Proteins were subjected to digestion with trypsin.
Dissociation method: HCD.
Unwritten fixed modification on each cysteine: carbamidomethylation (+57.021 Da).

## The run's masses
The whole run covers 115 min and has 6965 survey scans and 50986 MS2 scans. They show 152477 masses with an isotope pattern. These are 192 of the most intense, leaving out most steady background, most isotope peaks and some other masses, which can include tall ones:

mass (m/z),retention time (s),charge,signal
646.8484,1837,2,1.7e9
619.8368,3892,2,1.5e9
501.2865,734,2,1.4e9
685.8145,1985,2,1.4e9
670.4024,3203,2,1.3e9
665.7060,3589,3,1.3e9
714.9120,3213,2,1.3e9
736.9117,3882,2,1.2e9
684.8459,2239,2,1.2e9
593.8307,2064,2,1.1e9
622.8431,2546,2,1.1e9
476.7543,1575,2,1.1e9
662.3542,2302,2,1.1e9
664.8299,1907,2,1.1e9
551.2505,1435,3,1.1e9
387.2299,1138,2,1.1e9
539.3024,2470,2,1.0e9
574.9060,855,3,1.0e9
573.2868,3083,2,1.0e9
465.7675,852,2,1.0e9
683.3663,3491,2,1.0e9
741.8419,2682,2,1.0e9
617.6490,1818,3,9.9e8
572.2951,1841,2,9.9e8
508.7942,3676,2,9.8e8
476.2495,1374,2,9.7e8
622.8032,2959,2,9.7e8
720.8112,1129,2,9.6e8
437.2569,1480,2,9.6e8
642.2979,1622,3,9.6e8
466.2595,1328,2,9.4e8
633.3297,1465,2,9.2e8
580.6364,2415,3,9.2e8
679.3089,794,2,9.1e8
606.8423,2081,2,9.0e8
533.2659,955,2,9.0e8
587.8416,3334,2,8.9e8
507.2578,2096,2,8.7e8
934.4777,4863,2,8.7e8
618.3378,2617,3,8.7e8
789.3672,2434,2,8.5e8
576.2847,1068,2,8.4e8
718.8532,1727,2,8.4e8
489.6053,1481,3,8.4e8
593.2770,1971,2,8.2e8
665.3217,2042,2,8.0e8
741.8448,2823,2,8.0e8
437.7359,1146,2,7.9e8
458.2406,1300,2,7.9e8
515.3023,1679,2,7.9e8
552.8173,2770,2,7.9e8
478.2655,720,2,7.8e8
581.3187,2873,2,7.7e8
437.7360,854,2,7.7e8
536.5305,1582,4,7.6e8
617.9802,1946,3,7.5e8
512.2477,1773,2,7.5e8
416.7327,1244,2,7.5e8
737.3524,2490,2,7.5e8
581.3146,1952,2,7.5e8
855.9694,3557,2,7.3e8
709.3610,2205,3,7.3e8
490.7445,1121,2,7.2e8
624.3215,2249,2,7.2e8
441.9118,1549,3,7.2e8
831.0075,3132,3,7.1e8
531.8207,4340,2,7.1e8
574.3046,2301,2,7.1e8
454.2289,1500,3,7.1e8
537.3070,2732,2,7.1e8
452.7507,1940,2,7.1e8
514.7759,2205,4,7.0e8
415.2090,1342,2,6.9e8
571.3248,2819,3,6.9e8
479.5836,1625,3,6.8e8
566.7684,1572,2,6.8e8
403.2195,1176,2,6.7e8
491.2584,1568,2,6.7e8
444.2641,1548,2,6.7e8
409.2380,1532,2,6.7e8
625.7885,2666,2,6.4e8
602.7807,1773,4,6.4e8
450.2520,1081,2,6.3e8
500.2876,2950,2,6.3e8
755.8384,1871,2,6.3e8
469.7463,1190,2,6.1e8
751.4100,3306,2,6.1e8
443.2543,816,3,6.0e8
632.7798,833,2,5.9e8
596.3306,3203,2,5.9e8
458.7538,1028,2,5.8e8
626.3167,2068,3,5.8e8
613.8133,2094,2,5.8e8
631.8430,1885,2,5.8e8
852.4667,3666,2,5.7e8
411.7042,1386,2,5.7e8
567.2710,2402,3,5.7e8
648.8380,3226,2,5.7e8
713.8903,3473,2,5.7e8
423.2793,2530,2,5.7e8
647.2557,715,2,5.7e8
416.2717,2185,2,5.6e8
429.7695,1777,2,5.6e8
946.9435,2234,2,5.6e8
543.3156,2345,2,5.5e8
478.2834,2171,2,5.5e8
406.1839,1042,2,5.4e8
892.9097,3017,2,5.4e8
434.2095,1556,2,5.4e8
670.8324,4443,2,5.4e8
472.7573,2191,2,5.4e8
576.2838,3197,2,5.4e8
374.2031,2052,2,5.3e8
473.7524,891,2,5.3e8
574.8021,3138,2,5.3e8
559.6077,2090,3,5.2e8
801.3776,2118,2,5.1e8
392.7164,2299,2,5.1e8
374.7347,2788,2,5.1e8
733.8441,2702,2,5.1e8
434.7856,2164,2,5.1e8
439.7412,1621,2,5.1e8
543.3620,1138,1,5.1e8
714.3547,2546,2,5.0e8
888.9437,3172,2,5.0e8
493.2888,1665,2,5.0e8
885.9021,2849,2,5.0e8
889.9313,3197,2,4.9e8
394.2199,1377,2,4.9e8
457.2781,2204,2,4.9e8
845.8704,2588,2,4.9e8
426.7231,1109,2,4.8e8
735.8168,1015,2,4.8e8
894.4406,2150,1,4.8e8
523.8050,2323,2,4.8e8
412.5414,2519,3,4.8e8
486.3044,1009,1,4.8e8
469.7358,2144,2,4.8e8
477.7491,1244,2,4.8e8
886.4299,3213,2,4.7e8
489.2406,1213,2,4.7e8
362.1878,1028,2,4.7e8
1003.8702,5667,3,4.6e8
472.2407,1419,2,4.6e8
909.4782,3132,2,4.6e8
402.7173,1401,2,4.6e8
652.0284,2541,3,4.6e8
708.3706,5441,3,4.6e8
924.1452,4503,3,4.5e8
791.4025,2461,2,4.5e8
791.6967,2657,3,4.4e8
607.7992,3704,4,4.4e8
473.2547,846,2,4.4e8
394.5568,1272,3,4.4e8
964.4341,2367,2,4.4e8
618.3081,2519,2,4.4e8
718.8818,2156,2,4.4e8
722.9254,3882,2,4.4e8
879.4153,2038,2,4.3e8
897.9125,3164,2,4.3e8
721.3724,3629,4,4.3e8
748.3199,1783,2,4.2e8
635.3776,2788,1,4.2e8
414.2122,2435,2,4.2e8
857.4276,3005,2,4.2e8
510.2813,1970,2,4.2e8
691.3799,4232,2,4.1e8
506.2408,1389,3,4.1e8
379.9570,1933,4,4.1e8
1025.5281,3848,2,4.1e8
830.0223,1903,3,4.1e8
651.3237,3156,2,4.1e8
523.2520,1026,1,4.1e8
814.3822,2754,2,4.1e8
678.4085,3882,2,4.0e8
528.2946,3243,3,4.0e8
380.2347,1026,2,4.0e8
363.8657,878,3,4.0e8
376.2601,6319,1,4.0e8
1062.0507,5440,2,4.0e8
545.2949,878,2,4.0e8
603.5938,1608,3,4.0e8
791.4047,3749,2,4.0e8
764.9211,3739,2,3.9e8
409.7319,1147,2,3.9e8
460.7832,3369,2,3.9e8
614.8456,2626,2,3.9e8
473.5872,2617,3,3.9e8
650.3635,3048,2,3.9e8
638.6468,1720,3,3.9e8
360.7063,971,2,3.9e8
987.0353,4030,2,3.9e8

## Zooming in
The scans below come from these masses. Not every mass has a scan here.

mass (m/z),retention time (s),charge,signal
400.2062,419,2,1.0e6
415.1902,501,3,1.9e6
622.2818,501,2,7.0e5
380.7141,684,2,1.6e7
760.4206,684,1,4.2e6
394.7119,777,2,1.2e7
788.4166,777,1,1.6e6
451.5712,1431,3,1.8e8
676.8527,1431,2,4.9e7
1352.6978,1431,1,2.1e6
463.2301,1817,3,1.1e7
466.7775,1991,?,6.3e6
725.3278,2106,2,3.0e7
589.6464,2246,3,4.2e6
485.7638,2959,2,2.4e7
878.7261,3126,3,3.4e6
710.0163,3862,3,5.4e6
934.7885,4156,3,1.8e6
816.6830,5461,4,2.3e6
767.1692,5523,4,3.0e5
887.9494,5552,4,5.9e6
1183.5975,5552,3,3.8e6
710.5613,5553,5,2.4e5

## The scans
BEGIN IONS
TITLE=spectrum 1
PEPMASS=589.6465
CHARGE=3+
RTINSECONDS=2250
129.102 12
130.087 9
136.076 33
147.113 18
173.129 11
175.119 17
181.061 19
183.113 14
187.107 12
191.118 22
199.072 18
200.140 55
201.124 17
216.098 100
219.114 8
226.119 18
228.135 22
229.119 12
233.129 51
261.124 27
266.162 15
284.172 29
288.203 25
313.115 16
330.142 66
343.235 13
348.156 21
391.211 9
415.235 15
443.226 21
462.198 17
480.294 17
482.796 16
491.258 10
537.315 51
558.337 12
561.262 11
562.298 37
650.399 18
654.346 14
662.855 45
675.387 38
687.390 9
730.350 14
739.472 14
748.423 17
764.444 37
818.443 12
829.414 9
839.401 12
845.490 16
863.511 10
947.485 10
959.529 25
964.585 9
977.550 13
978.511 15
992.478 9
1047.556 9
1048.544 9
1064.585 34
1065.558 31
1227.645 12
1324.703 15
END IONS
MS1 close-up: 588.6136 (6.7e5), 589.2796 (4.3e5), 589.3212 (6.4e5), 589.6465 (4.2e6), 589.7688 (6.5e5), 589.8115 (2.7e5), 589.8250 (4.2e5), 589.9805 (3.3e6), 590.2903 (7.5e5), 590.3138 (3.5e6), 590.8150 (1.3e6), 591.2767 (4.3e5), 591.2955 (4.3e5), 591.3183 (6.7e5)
Best candidate: SQNIPYSNVNIGPVHK
P(correct): 0.99
Competing matches: none
Fragment assignments: 129.102 (y1-H2O) | 130.087 (y1-NH3) | 136.076 (imm Y) | 147.113 (y1) | 199.072 (b2-NH3) | 200.140 (internal NI-CO) | 216.098 (b2) | 228.135 (internal NI) | 233.129 (internal PY-CO) | 261.124 (internal PY) | 266.162 (y2-H2O) | 284.172 (y2) | 313.115 (b3-NH3) | 330.142 (b3) | 348.156 (internal PYS) | 391.211 (internal GPVH) | 443.226 (b4) | 462.198 (internal PYSN) | 480.294 (y4) | 537.315 (y5) | 650.399 (y6) | 654.346 (y12-NH3++) | 662.855 (y12++) | 764.444 (y7) | 863.511 (y8) | 977.550 (y9) | 1047.556 (y10-NH3) | 1064.585 (y10) | 1227.645 (y11) | 1324.703 (y12)

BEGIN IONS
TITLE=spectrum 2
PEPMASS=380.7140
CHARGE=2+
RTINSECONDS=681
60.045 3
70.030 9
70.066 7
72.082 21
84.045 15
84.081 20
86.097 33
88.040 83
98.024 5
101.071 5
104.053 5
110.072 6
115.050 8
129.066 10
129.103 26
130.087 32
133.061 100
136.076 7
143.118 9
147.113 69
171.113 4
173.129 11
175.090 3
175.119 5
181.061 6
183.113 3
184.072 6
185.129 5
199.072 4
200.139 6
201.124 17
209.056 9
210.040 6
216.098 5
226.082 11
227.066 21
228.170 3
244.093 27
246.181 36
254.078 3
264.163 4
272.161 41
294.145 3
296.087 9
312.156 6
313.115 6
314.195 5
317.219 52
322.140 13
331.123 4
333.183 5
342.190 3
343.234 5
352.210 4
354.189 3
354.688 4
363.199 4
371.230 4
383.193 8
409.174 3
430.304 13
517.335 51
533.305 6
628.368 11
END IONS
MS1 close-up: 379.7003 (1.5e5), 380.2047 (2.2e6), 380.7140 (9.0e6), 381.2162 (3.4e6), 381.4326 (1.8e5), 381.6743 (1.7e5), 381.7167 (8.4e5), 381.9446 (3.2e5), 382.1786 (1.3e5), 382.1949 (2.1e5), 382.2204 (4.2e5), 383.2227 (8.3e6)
Best candidate: DQSIAVK
P(correct): 0.99
Competing matches: none
Fragment assignments: 60.045 (imm S) | 72.082 (imm V) | 84.045 (imm Q-NH3) | 84.081 (imm K-NH3) | 86.097 (imm L/I) | 88.040 (a1) | 101.071 (imm Q) | 129.103 (y1-H2O) | 130.087 (y1-NH3) | 143.118 (internal AV-CO) | 147.113 (y1) | 171.113 (internal AV) | 173.129 (internal SI-CO) | 183.113 (internal SI-H2O) | 185.129 (internal IA) | 201.124 (internal SI) | 216.098 (a2) | 226.082 (b2-H2O) | 227.066 (b2-NH3) | 228.170 (y2-H2O) | 244.093 (b2) | 246.181 (y2) | 272.161 (internal SIA) | 313.115 (b3-H2O) | 314.195 (y6-H2O++) | 317.219 (y3) | 331.123 (b3) | 371.230 (internal SIAV) | 430.304 (y4) | 517.335 (y5) | 628.368 (y6-NH3)

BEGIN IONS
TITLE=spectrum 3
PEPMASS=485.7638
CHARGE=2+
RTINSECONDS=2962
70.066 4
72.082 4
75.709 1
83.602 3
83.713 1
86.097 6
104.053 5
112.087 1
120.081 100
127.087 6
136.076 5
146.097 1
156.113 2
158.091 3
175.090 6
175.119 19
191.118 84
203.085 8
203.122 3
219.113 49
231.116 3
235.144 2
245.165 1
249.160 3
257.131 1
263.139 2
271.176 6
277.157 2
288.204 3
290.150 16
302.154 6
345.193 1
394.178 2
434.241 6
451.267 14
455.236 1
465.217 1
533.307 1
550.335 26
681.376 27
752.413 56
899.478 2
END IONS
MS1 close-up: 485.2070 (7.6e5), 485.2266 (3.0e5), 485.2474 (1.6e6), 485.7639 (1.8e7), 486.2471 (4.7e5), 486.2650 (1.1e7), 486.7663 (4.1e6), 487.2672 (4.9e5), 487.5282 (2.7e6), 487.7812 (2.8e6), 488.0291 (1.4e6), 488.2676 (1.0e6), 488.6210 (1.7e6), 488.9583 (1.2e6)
Best candidate: AFAMVYLR
P(correct): 0.99
Competing matches: none
Fragment assignments: 72.082 (imm V) | 86.097 (imm L/I) | 104.053 (imm M) | 112.087 (imm R-NH3) | 120.081 (imm F) | 136.076 (imm Y) | 158.091 (y1-NH3) | 175.090 (internal AM-CO) | 175.119 (y1) | 191.118 (a2) | 203.085 (internal AM) | 203.122 (internal MV-CO) | 219.113 (b2) | 231.116 (internal MV) | 235.144 (internal VY-CO) | 249.160 (internal YL-CO) | 263.139 (internal VY) | 271.176 (y2-NH3) | 277.157 (internal YL) | 288.204 (y2) | 290.150 (b3) | 302.154 (internal AMV) | 394.178 (internal MVY) | 434.241 (y3-NH3) | 451.267 (y3) | 465.217 (internal AMVY) | 533.307 (y4-NH3) | 550.335 (y4) | 681.376 (y5) | 752.413 (y6) | 899.478 (y7)

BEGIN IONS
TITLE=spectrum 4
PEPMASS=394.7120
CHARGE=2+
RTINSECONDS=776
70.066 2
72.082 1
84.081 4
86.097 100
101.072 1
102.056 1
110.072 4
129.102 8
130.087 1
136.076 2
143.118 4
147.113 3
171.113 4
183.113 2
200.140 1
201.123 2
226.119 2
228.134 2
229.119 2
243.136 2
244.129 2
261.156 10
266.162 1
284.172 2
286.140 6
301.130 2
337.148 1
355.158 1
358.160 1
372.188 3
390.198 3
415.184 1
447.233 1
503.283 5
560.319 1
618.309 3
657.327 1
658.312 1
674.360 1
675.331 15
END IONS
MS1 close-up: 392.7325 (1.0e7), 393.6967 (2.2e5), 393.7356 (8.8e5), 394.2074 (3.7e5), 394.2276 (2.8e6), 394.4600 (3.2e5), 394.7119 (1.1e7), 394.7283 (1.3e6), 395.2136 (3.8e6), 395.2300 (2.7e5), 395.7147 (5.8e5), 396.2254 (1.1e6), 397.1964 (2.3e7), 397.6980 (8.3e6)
Best candidate: LGDLENK
P(correct): 0.99
Competing matches: none
Fragment assignments: 84.081 (imm K-NH3) | 86.097 (imm L/I) | 102.056 (imm E) | 129.102 (y1-H2O) | 130.087 (y1-NH3) | 143.118 (a2) | 147.113 (y1) | 171.113 (b2) | 201.123 (internal DL-CO) | 229.119 (internal DL) | 243.136 (internal LE) | 244.129 (y2-NH3) | 261.156 (y2) | 286.140 (b3) | 358.160 (internal DLE) | 372.188 (y3-H2O) | 390.198 (y3) | 415.184 (internal GDLE) | 503.283 (y4) | 618.309 (y5) | 657.327 (y6-H2O) | 675.331 (y6)

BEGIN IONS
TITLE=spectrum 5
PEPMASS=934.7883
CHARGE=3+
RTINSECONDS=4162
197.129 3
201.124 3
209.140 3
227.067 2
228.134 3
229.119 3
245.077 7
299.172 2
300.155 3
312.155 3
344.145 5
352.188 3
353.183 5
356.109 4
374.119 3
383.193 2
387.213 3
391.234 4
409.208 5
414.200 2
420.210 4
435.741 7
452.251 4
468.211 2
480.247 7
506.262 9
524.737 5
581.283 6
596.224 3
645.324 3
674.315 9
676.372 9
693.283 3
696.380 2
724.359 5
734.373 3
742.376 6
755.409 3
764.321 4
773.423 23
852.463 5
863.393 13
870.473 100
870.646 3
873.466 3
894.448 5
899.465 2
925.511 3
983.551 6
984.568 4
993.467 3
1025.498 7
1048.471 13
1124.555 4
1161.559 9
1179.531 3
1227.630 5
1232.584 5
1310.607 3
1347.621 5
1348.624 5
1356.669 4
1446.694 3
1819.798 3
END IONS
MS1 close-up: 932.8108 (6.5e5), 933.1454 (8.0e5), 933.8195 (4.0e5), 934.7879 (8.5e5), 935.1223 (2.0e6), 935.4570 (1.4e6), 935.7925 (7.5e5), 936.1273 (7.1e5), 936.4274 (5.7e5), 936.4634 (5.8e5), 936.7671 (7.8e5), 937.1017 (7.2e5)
Best candidate: APHEVDDVANLADVEDEIPPPVDAFK
P(correct): 0.99
Competing matches: none
Fragment assignments: 197.129 (internal PV) | 201.124 (internal EV-CO) | 227.067 (internal ED-H2O) | 228.134 (internal NL) | 229.119 (internal EV) | 245.077 (internal ED) | 299.172 (internal ANL) | 300.155 (internal LAD) | 312.155 (internal PVD) | 344.145 (internal EVD) | 356.109 (internal EDE-H2O) | 374.119 (internal EDE) | 383.193 (internal PVDA) | 387.213 (y7++) | 391.234 (internal PPPV) | 409.208 (internal PPVD) | 414.200 (internal NLAD) | 435.741 (y8++) | 480.247 (y4) | 506.262 (internal PPPVD) | 524.737 (b10++) | 581.283 (b11++) | 674.315 (b13++) | 676.372 (y6) | 693.283 (internal PHEVDD) | 755.409 (y7-H2O) | 764.321 (b7) | 773.423 (y7) | 852.463 (y8-H2O) | 863.393 (b8) | 870.473 (y8) | 983.551 (y9) | 1048.471 (b10) | 1161.559 (b11) | 1227.630 (y11) | 1232.584 (b12) | 1347.621 (b13) | 1348.624 (b13 iso1) | 1356.669 (y12) | 1446.694 (b14) | 1819.798 (b17)

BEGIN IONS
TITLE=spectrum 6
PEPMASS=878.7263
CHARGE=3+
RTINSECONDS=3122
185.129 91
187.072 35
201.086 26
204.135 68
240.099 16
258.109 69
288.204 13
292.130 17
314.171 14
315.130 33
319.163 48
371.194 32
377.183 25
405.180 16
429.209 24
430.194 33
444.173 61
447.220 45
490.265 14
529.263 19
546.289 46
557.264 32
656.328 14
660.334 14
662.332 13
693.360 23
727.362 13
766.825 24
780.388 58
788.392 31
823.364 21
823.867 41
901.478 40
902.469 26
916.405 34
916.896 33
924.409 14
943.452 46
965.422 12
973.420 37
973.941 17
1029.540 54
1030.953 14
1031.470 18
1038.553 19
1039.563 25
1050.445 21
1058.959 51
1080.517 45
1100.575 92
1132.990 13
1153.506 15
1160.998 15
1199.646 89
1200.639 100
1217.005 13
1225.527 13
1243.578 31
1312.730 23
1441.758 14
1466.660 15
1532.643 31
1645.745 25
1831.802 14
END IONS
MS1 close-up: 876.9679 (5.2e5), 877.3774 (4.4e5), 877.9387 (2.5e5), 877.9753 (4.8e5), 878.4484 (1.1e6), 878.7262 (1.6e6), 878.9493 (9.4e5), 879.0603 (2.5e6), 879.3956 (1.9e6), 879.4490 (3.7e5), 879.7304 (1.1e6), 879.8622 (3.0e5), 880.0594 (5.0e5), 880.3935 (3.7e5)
Best candidate: IAEGFGNNGELCEYHYSFVQDGK
P(correct): 0.99
Competing matches: none
Fragment assignments: 185.129 (b2) | 201.086 (internal AE) | 204.135 (y2) | 240.099 (internal AEG-H2O) | 258.109 (internal AEG) | 314.171 (b3) | 319.163 (y3) | 371.194 (b4) | 405.180 (internal AEGF) | 429.209 (y4-H2O) | 430.194 (y4-NH3) | 447.220 (y4) | 529.263 (y5-NH3) | 546.289 (y5) | 557.264 (b6-H2O) | 693.360 (y6) | 766.825 (y12++) | 780.388 (y7) | 823.364 (y13++) | 823.867 (y13++ iso1) | 916.405 (y15++) | 943.452 (y8) | 973.420 (y16++) | 1050.445 (y18-NH3++) | 1058.959 (y18++) | 1080.517 (y9) | 1160.998 (y20++) | 1217.005 (y21-NH3++) | 1225.527 (y21++) | 1243.578 (y10) | 1532.643 (y12) | 1645.745 (y13) | 1831.802 (y15)
Probable second peptide in the scan: GEQEIVAQLQNEEIR/2 at m/z 878.45, with 187.072 (b2) | 288.204 (y2) | 315.130 (b3) | 444.173 (b4) | 656.328 (b6) | 660.334 (y5) | 727.362 (b7) | 788.392 (y6) | 901.478 (y7) | 1029.540 (y8) | 1100.575 (y9) | 1199.646 (y10) | 1312.730 (y11) | 1441.758 (y12)

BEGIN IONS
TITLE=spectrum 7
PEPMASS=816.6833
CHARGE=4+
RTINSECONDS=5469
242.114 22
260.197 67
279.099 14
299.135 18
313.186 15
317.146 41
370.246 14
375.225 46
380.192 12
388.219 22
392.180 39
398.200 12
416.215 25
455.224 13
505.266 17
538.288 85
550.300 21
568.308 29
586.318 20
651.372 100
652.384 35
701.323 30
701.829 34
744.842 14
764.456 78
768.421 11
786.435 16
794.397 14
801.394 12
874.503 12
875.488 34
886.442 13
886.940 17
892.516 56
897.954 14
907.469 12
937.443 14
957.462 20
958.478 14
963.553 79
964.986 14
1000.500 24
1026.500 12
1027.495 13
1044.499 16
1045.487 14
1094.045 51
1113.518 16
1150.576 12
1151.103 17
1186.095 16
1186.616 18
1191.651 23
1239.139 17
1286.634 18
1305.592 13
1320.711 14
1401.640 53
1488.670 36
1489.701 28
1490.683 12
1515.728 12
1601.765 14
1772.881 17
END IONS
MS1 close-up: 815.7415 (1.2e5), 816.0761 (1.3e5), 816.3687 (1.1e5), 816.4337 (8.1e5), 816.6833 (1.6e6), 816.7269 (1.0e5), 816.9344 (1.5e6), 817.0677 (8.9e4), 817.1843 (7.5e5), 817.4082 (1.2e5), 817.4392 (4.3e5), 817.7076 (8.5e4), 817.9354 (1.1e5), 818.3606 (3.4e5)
Best candidate: not identified

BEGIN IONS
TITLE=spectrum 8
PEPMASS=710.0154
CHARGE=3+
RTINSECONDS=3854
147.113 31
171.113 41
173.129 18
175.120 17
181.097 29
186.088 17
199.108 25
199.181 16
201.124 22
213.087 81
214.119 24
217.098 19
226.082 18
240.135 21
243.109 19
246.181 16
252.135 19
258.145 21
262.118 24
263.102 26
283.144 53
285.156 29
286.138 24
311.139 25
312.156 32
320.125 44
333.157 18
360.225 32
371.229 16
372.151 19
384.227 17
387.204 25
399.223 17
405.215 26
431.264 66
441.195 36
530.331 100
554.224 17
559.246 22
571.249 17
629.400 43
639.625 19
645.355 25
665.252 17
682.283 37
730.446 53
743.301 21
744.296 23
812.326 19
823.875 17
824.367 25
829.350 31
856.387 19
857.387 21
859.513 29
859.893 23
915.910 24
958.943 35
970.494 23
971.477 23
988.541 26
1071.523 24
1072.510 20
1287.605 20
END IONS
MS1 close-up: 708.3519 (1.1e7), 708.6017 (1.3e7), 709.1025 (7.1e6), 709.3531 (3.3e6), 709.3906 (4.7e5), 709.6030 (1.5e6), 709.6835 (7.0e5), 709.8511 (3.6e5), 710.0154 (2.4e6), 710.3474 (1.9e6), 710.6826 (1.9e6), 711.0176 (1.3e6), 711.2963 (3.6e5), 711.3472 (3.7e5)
Best candidate: FYENQFPDVEETVVANVK
P(correct): 0.99
Competing matches: none
Fragment assignments: 147.113 (y1) | 246.181 (y2) | 283.144 (a2) | 285.156 (internal VAN) | 311.139 (b2) | 312.156 (internal PDV) | 360.225 (y3) | 371.229 (internal TVVA) | 372.151 (internal ENQ) | 384.227 (internal VVAN) | 431.264 (y4) | 441.195 (internal PDVE) | 530.331 (y5) | 554.224 (b4) | 629.400 (y6) | 665.252 (b5-NH3) | 682.283 (b5) | 730.446 (y7) | 812.326 (b6-NH3) | 829.350 (b6) | 988.541 (y9)

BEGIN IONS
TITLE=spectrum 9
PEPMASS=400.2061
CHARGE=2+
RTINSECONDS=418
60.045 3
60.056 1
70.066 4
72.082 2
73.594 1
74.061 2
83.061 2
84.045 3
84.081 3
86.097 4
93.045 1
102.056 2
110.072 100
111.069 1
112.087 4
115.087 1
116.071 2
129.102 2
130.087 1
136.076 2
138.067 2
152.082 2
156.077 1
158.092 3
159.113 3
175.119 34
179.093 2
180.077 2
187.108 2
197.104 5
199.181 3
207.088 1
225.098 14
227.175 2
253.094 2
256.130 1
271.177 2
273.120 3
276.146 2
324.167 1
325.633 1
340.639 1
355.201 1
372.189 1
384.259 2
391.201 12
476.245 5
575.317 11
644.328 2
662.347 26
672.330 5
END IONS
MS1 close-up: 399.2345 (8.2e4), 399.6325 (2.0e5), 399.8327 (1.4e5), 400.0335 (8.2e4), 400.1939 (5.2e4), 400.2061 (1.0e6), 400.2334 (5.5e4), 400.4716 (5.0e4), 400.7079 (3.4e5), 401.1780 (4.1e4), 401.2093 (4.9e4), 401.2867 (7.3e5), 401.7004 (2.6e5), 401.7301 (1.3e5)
Best candidate: HSVSVDR
P(correct): 0.95
Competing matches: none
Fragment assignments: 60.045 (imm S) | 72.082 (imm V) | 110.072 (imm H) | 112.087 (imm R-NH3) | 158.092 (y1-NH3) | 159.113 (internal SV-CO) | 175.119 (y1) | 187.108 (internal SV) | 197.104 (a2) | 207.088 (b2-H2O) | 225.098 (b2) | 273.120 (y2-NH3) | 324.167 (b3) | 372.189 (y3-NH3) | 391.201 (p-H2O++) | 476.245 (y4) | 575.317 (y5) | 662.347 (y6)

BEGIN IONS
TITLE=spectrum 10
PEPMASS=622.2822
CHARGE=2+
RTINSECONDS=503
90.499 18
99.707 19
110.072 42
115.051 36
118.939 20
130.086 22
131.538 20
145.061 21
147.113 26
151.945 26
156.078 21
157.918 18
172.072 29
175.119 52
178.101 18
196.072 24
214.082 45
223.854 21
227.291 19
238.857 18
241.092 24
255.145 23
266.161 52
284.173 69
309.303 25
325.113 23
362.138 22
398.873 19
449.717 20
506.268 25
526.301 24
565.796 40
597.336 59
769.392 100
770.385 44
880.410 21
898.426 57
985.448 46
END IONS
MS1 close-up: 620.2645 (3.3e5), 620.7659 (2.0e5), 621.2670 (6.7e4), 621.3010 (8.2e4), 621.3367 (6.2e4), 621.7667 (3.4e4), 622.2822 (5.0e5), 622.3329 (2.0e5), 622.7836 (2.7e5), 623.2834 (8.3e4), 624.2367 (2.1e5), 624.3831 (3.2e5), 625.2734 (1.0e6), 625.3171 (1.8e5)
Best candidate: GGGSSEGDAELHK
P(correct): 0.99
Competing matches: none
Fragment assignments: 110.072 (imm H) | 115.051 (b2) | 130.086 (y1-NH3) | 145.061 (internal GS) | 147.113 (y1) | 172.072 (b3) | 241.092 (b4-H2O) | 266.161 (y2-H2O) | 284.173 (y2) | 449.717 (y8++) | 526.301 (y4) | 597.336 (y5) | 769.392 (y7) | 880.410 (y8-H2O) | 898.426 (y8) | 985.448 (y9)

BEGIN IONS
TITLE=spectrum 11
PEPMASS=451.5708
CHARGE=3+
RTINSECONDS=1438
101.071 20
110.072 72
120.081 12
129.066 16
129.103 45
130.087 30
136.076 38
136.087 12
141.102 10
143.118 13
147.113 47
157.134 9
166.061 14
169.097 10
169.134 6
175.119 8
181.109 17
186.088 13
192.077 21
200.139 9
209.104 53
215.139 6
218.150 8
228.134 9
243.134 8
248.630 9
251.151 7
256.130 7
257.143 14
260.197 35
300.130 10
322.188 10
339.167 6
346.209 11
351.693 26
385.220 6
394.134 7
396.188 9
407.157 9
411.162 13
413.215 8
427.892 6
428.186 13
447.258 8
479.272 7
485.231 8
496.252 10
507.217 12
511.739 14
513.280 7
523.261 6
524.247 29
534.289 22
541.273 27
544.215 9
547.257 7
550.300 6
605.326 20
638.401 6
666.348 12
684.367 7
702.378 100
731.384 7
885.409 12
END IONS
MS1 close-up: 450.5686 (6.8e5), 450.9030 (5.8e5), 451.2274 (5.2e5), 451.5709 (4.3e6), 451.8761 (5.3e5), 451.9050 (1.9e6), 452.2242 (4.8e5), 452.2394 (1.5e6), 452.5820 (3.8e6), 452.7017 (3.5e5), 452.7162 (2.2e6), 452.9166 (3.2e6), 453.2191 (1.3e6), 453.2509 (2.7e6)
Best candidate: AHLEVHYQDLK
P(correct): 0.99
Competing matches: none
Fragment assignments: 101.071 (imm Q) | 110.072 (imm H) | 129.103 (y1-H2O) | 130.087 (y1-NH3) | 136.076 (imm Y) | 147.113 (y1) | 181.109 (a2) | 209.104 (b2) | 260.197 (y2) | 322.188 (b3) | 407.157 (internal YQD) | 427.892 (y10+++) | 544.215 (internal HYQD) | 547.257 (b9++) | 550.300 (b5) | 666.348 (y5)

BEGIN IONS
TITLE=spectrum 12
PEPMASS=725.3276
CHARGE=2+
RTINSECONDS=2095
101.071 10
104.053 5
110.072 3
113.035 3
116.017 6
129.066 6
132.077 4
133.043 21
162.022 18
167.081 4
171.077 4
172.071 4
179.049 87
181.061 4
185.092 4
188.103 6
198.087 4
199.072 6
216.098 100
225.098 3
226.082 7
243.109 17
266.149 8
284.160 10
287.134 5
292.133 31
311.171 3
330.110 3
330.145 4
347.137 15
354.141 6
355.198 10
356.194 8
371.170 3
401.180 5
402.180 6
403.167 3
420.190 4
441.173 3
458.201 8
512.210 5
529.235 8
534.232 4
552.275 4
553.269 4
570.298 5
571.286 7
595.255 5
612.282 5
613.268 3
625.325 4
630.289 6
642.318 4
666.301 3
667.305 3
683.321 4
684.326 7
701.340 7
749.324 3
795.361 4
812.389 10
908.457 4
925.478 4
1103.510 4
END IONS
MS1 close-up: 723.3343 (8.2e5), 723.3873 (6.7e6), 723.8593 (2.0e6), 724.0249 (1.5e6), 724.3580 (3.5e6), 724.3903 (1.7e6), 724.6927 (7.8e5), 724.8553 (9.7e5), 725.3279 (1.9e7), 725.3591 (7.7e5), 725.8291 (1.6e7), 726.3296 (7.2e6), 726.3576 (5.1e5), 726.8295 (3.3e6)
Best candidate: TNMPSVASQNQLC
P(correct): 0.99
Competing matches: none
Fragment assignments: 101.071 (imm Q) | 104.053 (imm M) | 133.043 (imm C(cam)) | 167.081 (internal PS-H2O) | 179.049 (y1) | 185.092 (internal PS) | 188.103 (a2) | 198.087 (b2-H2O) | 199.072 (b2-NH3) | 216.098 (b2) | 243.109 (internal QN) | 266.149 (internal PSV-H2O) | 284.160 (internal PSV) | 287.134 (internal ASQ) | 292.133 (y2) | 330.110 (b3-NH3) | 347.137 (b3) | 355.198 (internal PSVA) | 356.194 (internal NQL) | 371.170 (internal QNQ) | 401.180 (internal ASQN) | 402.180 (y3-H2O) | 403.167 (y3-NH3) | 420.190 (y3) | 458.201 (internal SQNQ) | 534.232 (y4) | 612.282 (b6-H2O) | 613.268 (b6-NH3) | 630.289 (b6) | 683.321 (b7-H2O) | 701.340 (b7) | 749.324 (y6) | 1103.510 (y10)

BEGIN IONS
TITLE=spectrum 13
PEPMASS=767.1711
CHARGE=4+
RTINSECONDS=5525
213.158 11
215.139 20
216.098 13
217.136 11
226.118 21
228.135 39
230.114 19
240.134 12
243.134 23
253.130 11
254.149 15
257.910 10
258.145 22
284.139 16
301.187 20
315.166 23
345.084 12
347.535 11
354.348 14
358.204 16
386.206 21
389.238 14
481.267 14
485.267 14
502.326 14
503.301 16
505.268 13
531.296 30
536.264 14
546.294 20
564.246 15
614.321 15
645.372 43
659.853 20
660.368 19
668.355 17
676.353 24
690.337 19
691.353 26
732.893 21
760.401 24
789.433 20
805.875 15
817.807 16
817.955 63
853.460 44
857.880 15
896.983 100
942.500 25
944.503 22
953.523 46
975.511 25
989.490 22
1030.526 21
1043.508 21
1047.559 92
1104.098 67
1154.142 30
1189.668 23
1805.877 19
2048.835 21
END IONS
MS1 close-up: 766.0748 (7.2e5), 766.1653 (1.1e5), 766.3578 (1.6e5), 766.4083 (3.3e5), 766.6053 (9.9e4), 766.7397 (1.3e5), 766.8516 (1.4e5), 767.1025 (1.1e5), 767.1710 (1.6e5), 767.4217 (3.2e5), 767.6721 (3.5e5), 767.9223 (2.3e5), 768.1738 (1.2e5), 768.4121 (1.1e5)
Best candidate: AGVFGVSAAVLGMLSAGLIGGHRPSEELLEK
P(correct): 0.99
Competing matches: none
Fragment assignments: 213.158 (internal VL) | 215.139 (internal EL-CO) | 216.098 (internal SAG) | 228.135 (b3) | 230.114 (internal SAA) | 243.134 (internal EL) | 258.145 (y2-H2O) | 315.166 (internal GVSA) | 389.238 (y3) | 502.326 (y4) | 503.301 (a6) | 531.296 (b6) | 676.353 (y12++) | 732.893 (y13++) | 760.401 (b9) | 789.433 (y14++) | 817.955 (y15++) | 853.460 (y16++) | 896.983 (y17++) | 944.503 (y8) | 953.523 (y18++) | 1047.559 (y20++) | 1104.098 (y21++)

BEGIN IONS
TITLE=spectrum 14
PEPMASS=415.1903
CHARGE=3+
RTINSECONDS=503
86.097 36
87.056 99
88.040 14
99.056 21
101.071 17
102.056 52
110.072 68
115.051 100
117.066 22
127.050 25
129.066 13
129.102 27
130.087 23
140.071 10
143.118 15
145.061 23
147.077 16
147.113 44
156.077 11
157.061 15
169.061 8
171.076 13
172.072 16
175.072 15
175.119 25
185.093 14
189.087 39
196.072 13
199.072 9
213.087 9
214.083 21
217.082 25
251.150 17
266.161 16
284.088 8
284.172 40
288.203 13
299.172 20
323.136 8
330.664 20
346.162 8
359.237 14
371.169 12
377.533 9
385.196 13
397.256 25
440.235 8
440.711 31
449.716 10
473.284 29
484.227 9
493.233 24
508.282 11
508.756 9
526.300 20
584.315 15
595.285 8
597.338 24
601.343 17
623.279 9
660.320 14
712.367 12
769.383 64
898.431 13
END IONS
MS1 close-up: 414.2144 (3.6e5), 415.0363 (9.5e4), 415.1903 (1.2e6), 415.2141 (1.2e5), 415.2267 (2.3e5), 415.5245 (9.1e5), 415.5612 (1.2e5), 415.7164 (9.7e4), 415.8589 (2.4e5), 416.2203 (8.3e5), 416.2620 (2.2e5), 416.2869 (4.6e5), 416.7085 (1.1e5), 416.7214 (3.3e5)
The same neutral mass as scan 10, at another charge and at about the same time. Shared peaks include that scan's b3, y1, y2, y4, y5, y7, y8 and y8++.
Best candidate: GGGSSEGDAELHK
P(correct): 0.99
Competing matches: none
Fragment assignments: 86.097 (imm L/I) | 87.056 (a2) | 88.040 (imm D) | 102.056 (imm E) | 110.072 (imm H) | 115.051 (b2) | 117.066 (internal GS-CO) | 127.050 (internal GS-H2O) | 129.102 (y1-H2O) | 130.087 (y1-NH3) | 145.061 (internal GS) | 147.077 (internal SS-CO) | 147.113 (y1) | 157.061 (internal SS-H2O) | 172.072 (b3) | 175.072 (internal SS) | 189.087 (internal SE-CO) | 199.072 (internal SE-H2O) | 217.082 (internal SE) | 251.150 (internal LH) | 266.161 (y2-H2O) | 284.172 (y2) | 299.172 (y5++) | 385.196 (y7++) | 397.256 (y3) | 440.711 (y8-H2O++) | 449.716 (y8++) | 484.227 (y9-H2O++) | 493.233 (y9++) | 526.300 (y4) | 597.338 (y5) | 712.367 (y6) | 769.383 (y7) | 898.431 (y8)

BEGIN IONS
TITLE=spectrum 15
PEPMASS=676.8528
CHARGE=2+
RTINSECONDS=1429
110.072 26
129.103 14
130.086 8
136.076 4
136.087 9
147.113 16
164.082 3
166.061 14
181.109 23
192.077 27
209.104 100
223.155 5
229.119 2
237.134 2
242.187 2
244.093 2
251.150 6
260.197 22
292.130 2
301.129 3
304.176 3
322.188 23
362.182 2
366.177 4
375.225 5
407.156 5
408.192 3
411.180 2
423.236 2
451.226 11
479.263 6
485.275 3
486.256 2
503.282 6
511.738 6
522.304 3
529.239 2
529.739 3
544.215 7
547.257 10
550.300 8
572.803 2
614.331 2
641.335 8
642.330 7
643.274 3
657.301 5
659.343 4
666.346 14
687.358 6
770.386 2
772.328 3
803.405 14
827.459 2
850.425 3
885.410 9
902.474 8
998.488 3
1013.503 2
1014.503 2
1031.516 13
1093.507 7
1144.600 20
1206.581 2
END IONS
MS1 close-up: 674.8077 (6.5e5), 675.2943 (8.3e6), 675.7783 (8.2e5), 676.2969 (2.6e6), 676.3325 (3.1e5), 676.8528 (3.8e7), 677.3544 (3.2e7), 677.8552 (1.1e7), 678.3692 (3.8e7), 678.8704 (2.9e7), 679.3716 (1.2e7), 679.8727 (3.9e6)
The same neutral mass as scan 11, at another charge and at about the same time. Recurring here: scan 11's b2, b3, b5, b9++, y1, y2 and y5.
Best candidate: AHLEVHYQDLK
P(correct): 0.99
Competing matches: none
Fragment assignments: 110.072 (imm H) | 129.103 (y1-H2O) | 130.086 (y1-NH3) | 136.076 (imm Y) | 147.113 (y1) | 181.109 (a2) | 209.104 (b2) | 223.155 (internal HL-CO) | 229.119 (internal EV) | 237.134 (internal VH) | 242.187 (y2-H2O) | 244.093 (internal QD) | 251.150 (internal HL) | 260.197 (y2) | 292.130 (internal YQ) | 301.129 (internal HY) | 304.176 (b3-H2O) | 322.188 (b3) | 366.177 (internal EVH) | 375.225 (y3) | 407.156 (internal YQD) | 423.236 (a4) | 451.226 (b4) | 479.263 (internal HLEV) | 485.275 (y4-H2O) | 486.256 (y4-NH3) | 503.282 (y4) | 522.304 (a5) | 529.239 (internal EVHY) | 544.215 (internal HYQD) | 547.257 (b9++) | 550.300 (b5) | 572.803 (y9++) | 641.335 (y10++) | 666.346 (y5) | 687.358 (b6) | 803.405 (y6) | 850.425 (b7) | 902.474 (y7) | 1013.503 (y8-H2O) | 1014.503 (y8-H2O iso1) | 1031.516 (y8) | 1093.507 (b9) | 1144.600 (y9) | 1206.581 (b10)

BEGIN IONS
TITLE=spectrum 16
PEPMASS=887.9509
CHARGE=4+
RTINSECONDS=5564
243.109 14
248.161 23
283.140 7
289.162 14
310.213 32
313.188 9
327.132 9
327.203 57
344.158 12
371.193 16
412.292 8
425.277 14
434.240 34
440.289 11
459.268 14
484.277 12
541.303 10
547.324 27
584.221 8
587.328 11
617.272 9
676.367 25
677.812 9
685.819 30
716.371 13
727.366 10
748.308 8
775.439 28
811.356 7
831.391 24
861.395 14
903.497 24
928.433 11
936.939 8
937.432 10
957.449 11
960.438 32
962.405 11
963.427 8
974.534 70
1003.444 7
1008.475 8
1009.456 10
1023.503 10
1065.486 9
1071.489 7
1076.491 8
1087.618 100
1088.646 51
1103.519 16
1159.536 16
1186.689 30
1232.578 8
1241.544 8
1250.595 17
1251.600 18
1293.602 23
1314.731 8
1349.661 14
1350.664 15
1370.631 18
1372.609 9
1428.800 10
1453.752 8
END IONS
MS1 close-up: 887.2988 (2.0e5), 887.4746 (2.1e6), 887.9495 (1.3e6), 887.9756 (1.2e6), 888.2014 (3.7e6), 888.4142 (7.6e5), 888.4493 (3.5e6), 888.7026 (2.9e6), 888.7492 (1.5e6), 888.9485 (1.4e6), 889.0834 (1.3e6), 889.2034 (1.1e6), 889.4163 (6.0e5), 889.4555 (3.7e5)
Best candidate: LVNLGCATGHPSFVMSNSFTNQVLAQVELWTK
P(correct): 0.99
Competing matches: none
Fragment assignments: 243.109 (internal NQ) | 248.161 (y2) | 313.188 (internal LAQ) | 327.203 (b3) | 344.158 (internal TNQ) | 412.292 (a4) | 434.240 (y3) | 440.289 (b4) | 547.324 (y4) | 676.367 (y5) | 727.366 (b14++) | 775.439 (y6) | 903.497 (y7) | 928.433 (b18-NH3++) | 936.939 (b18++) | 937.432 (b18++ iso1) | 974.534 (y8) | 1023.503 (b10) | 1087.618 (y9) | 1103.519 (b11-NH3) | 1186.689 (y10) | 1314.731 (y11) | 1428.800 (y12)

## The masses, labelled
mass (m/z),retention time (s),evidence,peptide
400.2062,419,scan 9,HSVSVDR
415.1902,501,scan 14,GGGSSEGDAELHK
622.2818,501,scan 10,GGGSSEGDAELHK
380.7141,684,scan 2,DQSIAVK
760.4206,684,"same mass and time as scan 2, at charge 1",DQSIAVK
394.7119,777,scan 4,LGDLENK
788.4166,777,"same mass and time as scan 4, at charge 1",LGDLENK
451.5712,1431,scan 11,AHLEVHYQDLK
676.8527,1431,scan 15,AHLEVHYQDLK
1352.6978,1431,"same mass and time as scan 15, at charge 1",AHLEVHYQDLK
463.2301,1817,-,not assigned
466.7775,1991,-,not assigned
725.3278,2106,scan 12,TNMPSVASQNQLC
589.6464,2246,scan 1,SQNIPYSNVNIGPVHK
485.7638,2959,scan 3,AFAMVYLR
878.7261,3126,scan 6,IAEGFGNNGELCEYHYSFVQDGK
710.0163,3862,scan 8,FYENQFPDVEETVVANVK
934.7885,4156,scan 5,APHEVDDVANLADVEDEIPPPVDAFK
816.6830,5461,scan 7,not assigned
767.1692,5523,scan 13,AGVFGVSAAVLGMLSAGLIGGHRPSEELLEK
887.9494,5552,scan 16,LVNLGCATGHPSFVMSNSFTNQVLAQVELWTK
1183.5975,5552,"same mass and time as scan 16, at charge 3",LVNLGCATGHPSFVMSNSFTNQVLAQVELWTK
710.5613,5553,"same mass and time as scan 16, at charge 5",LVNLGCATGHPSFVMSNSFTNQVLAQVELWTK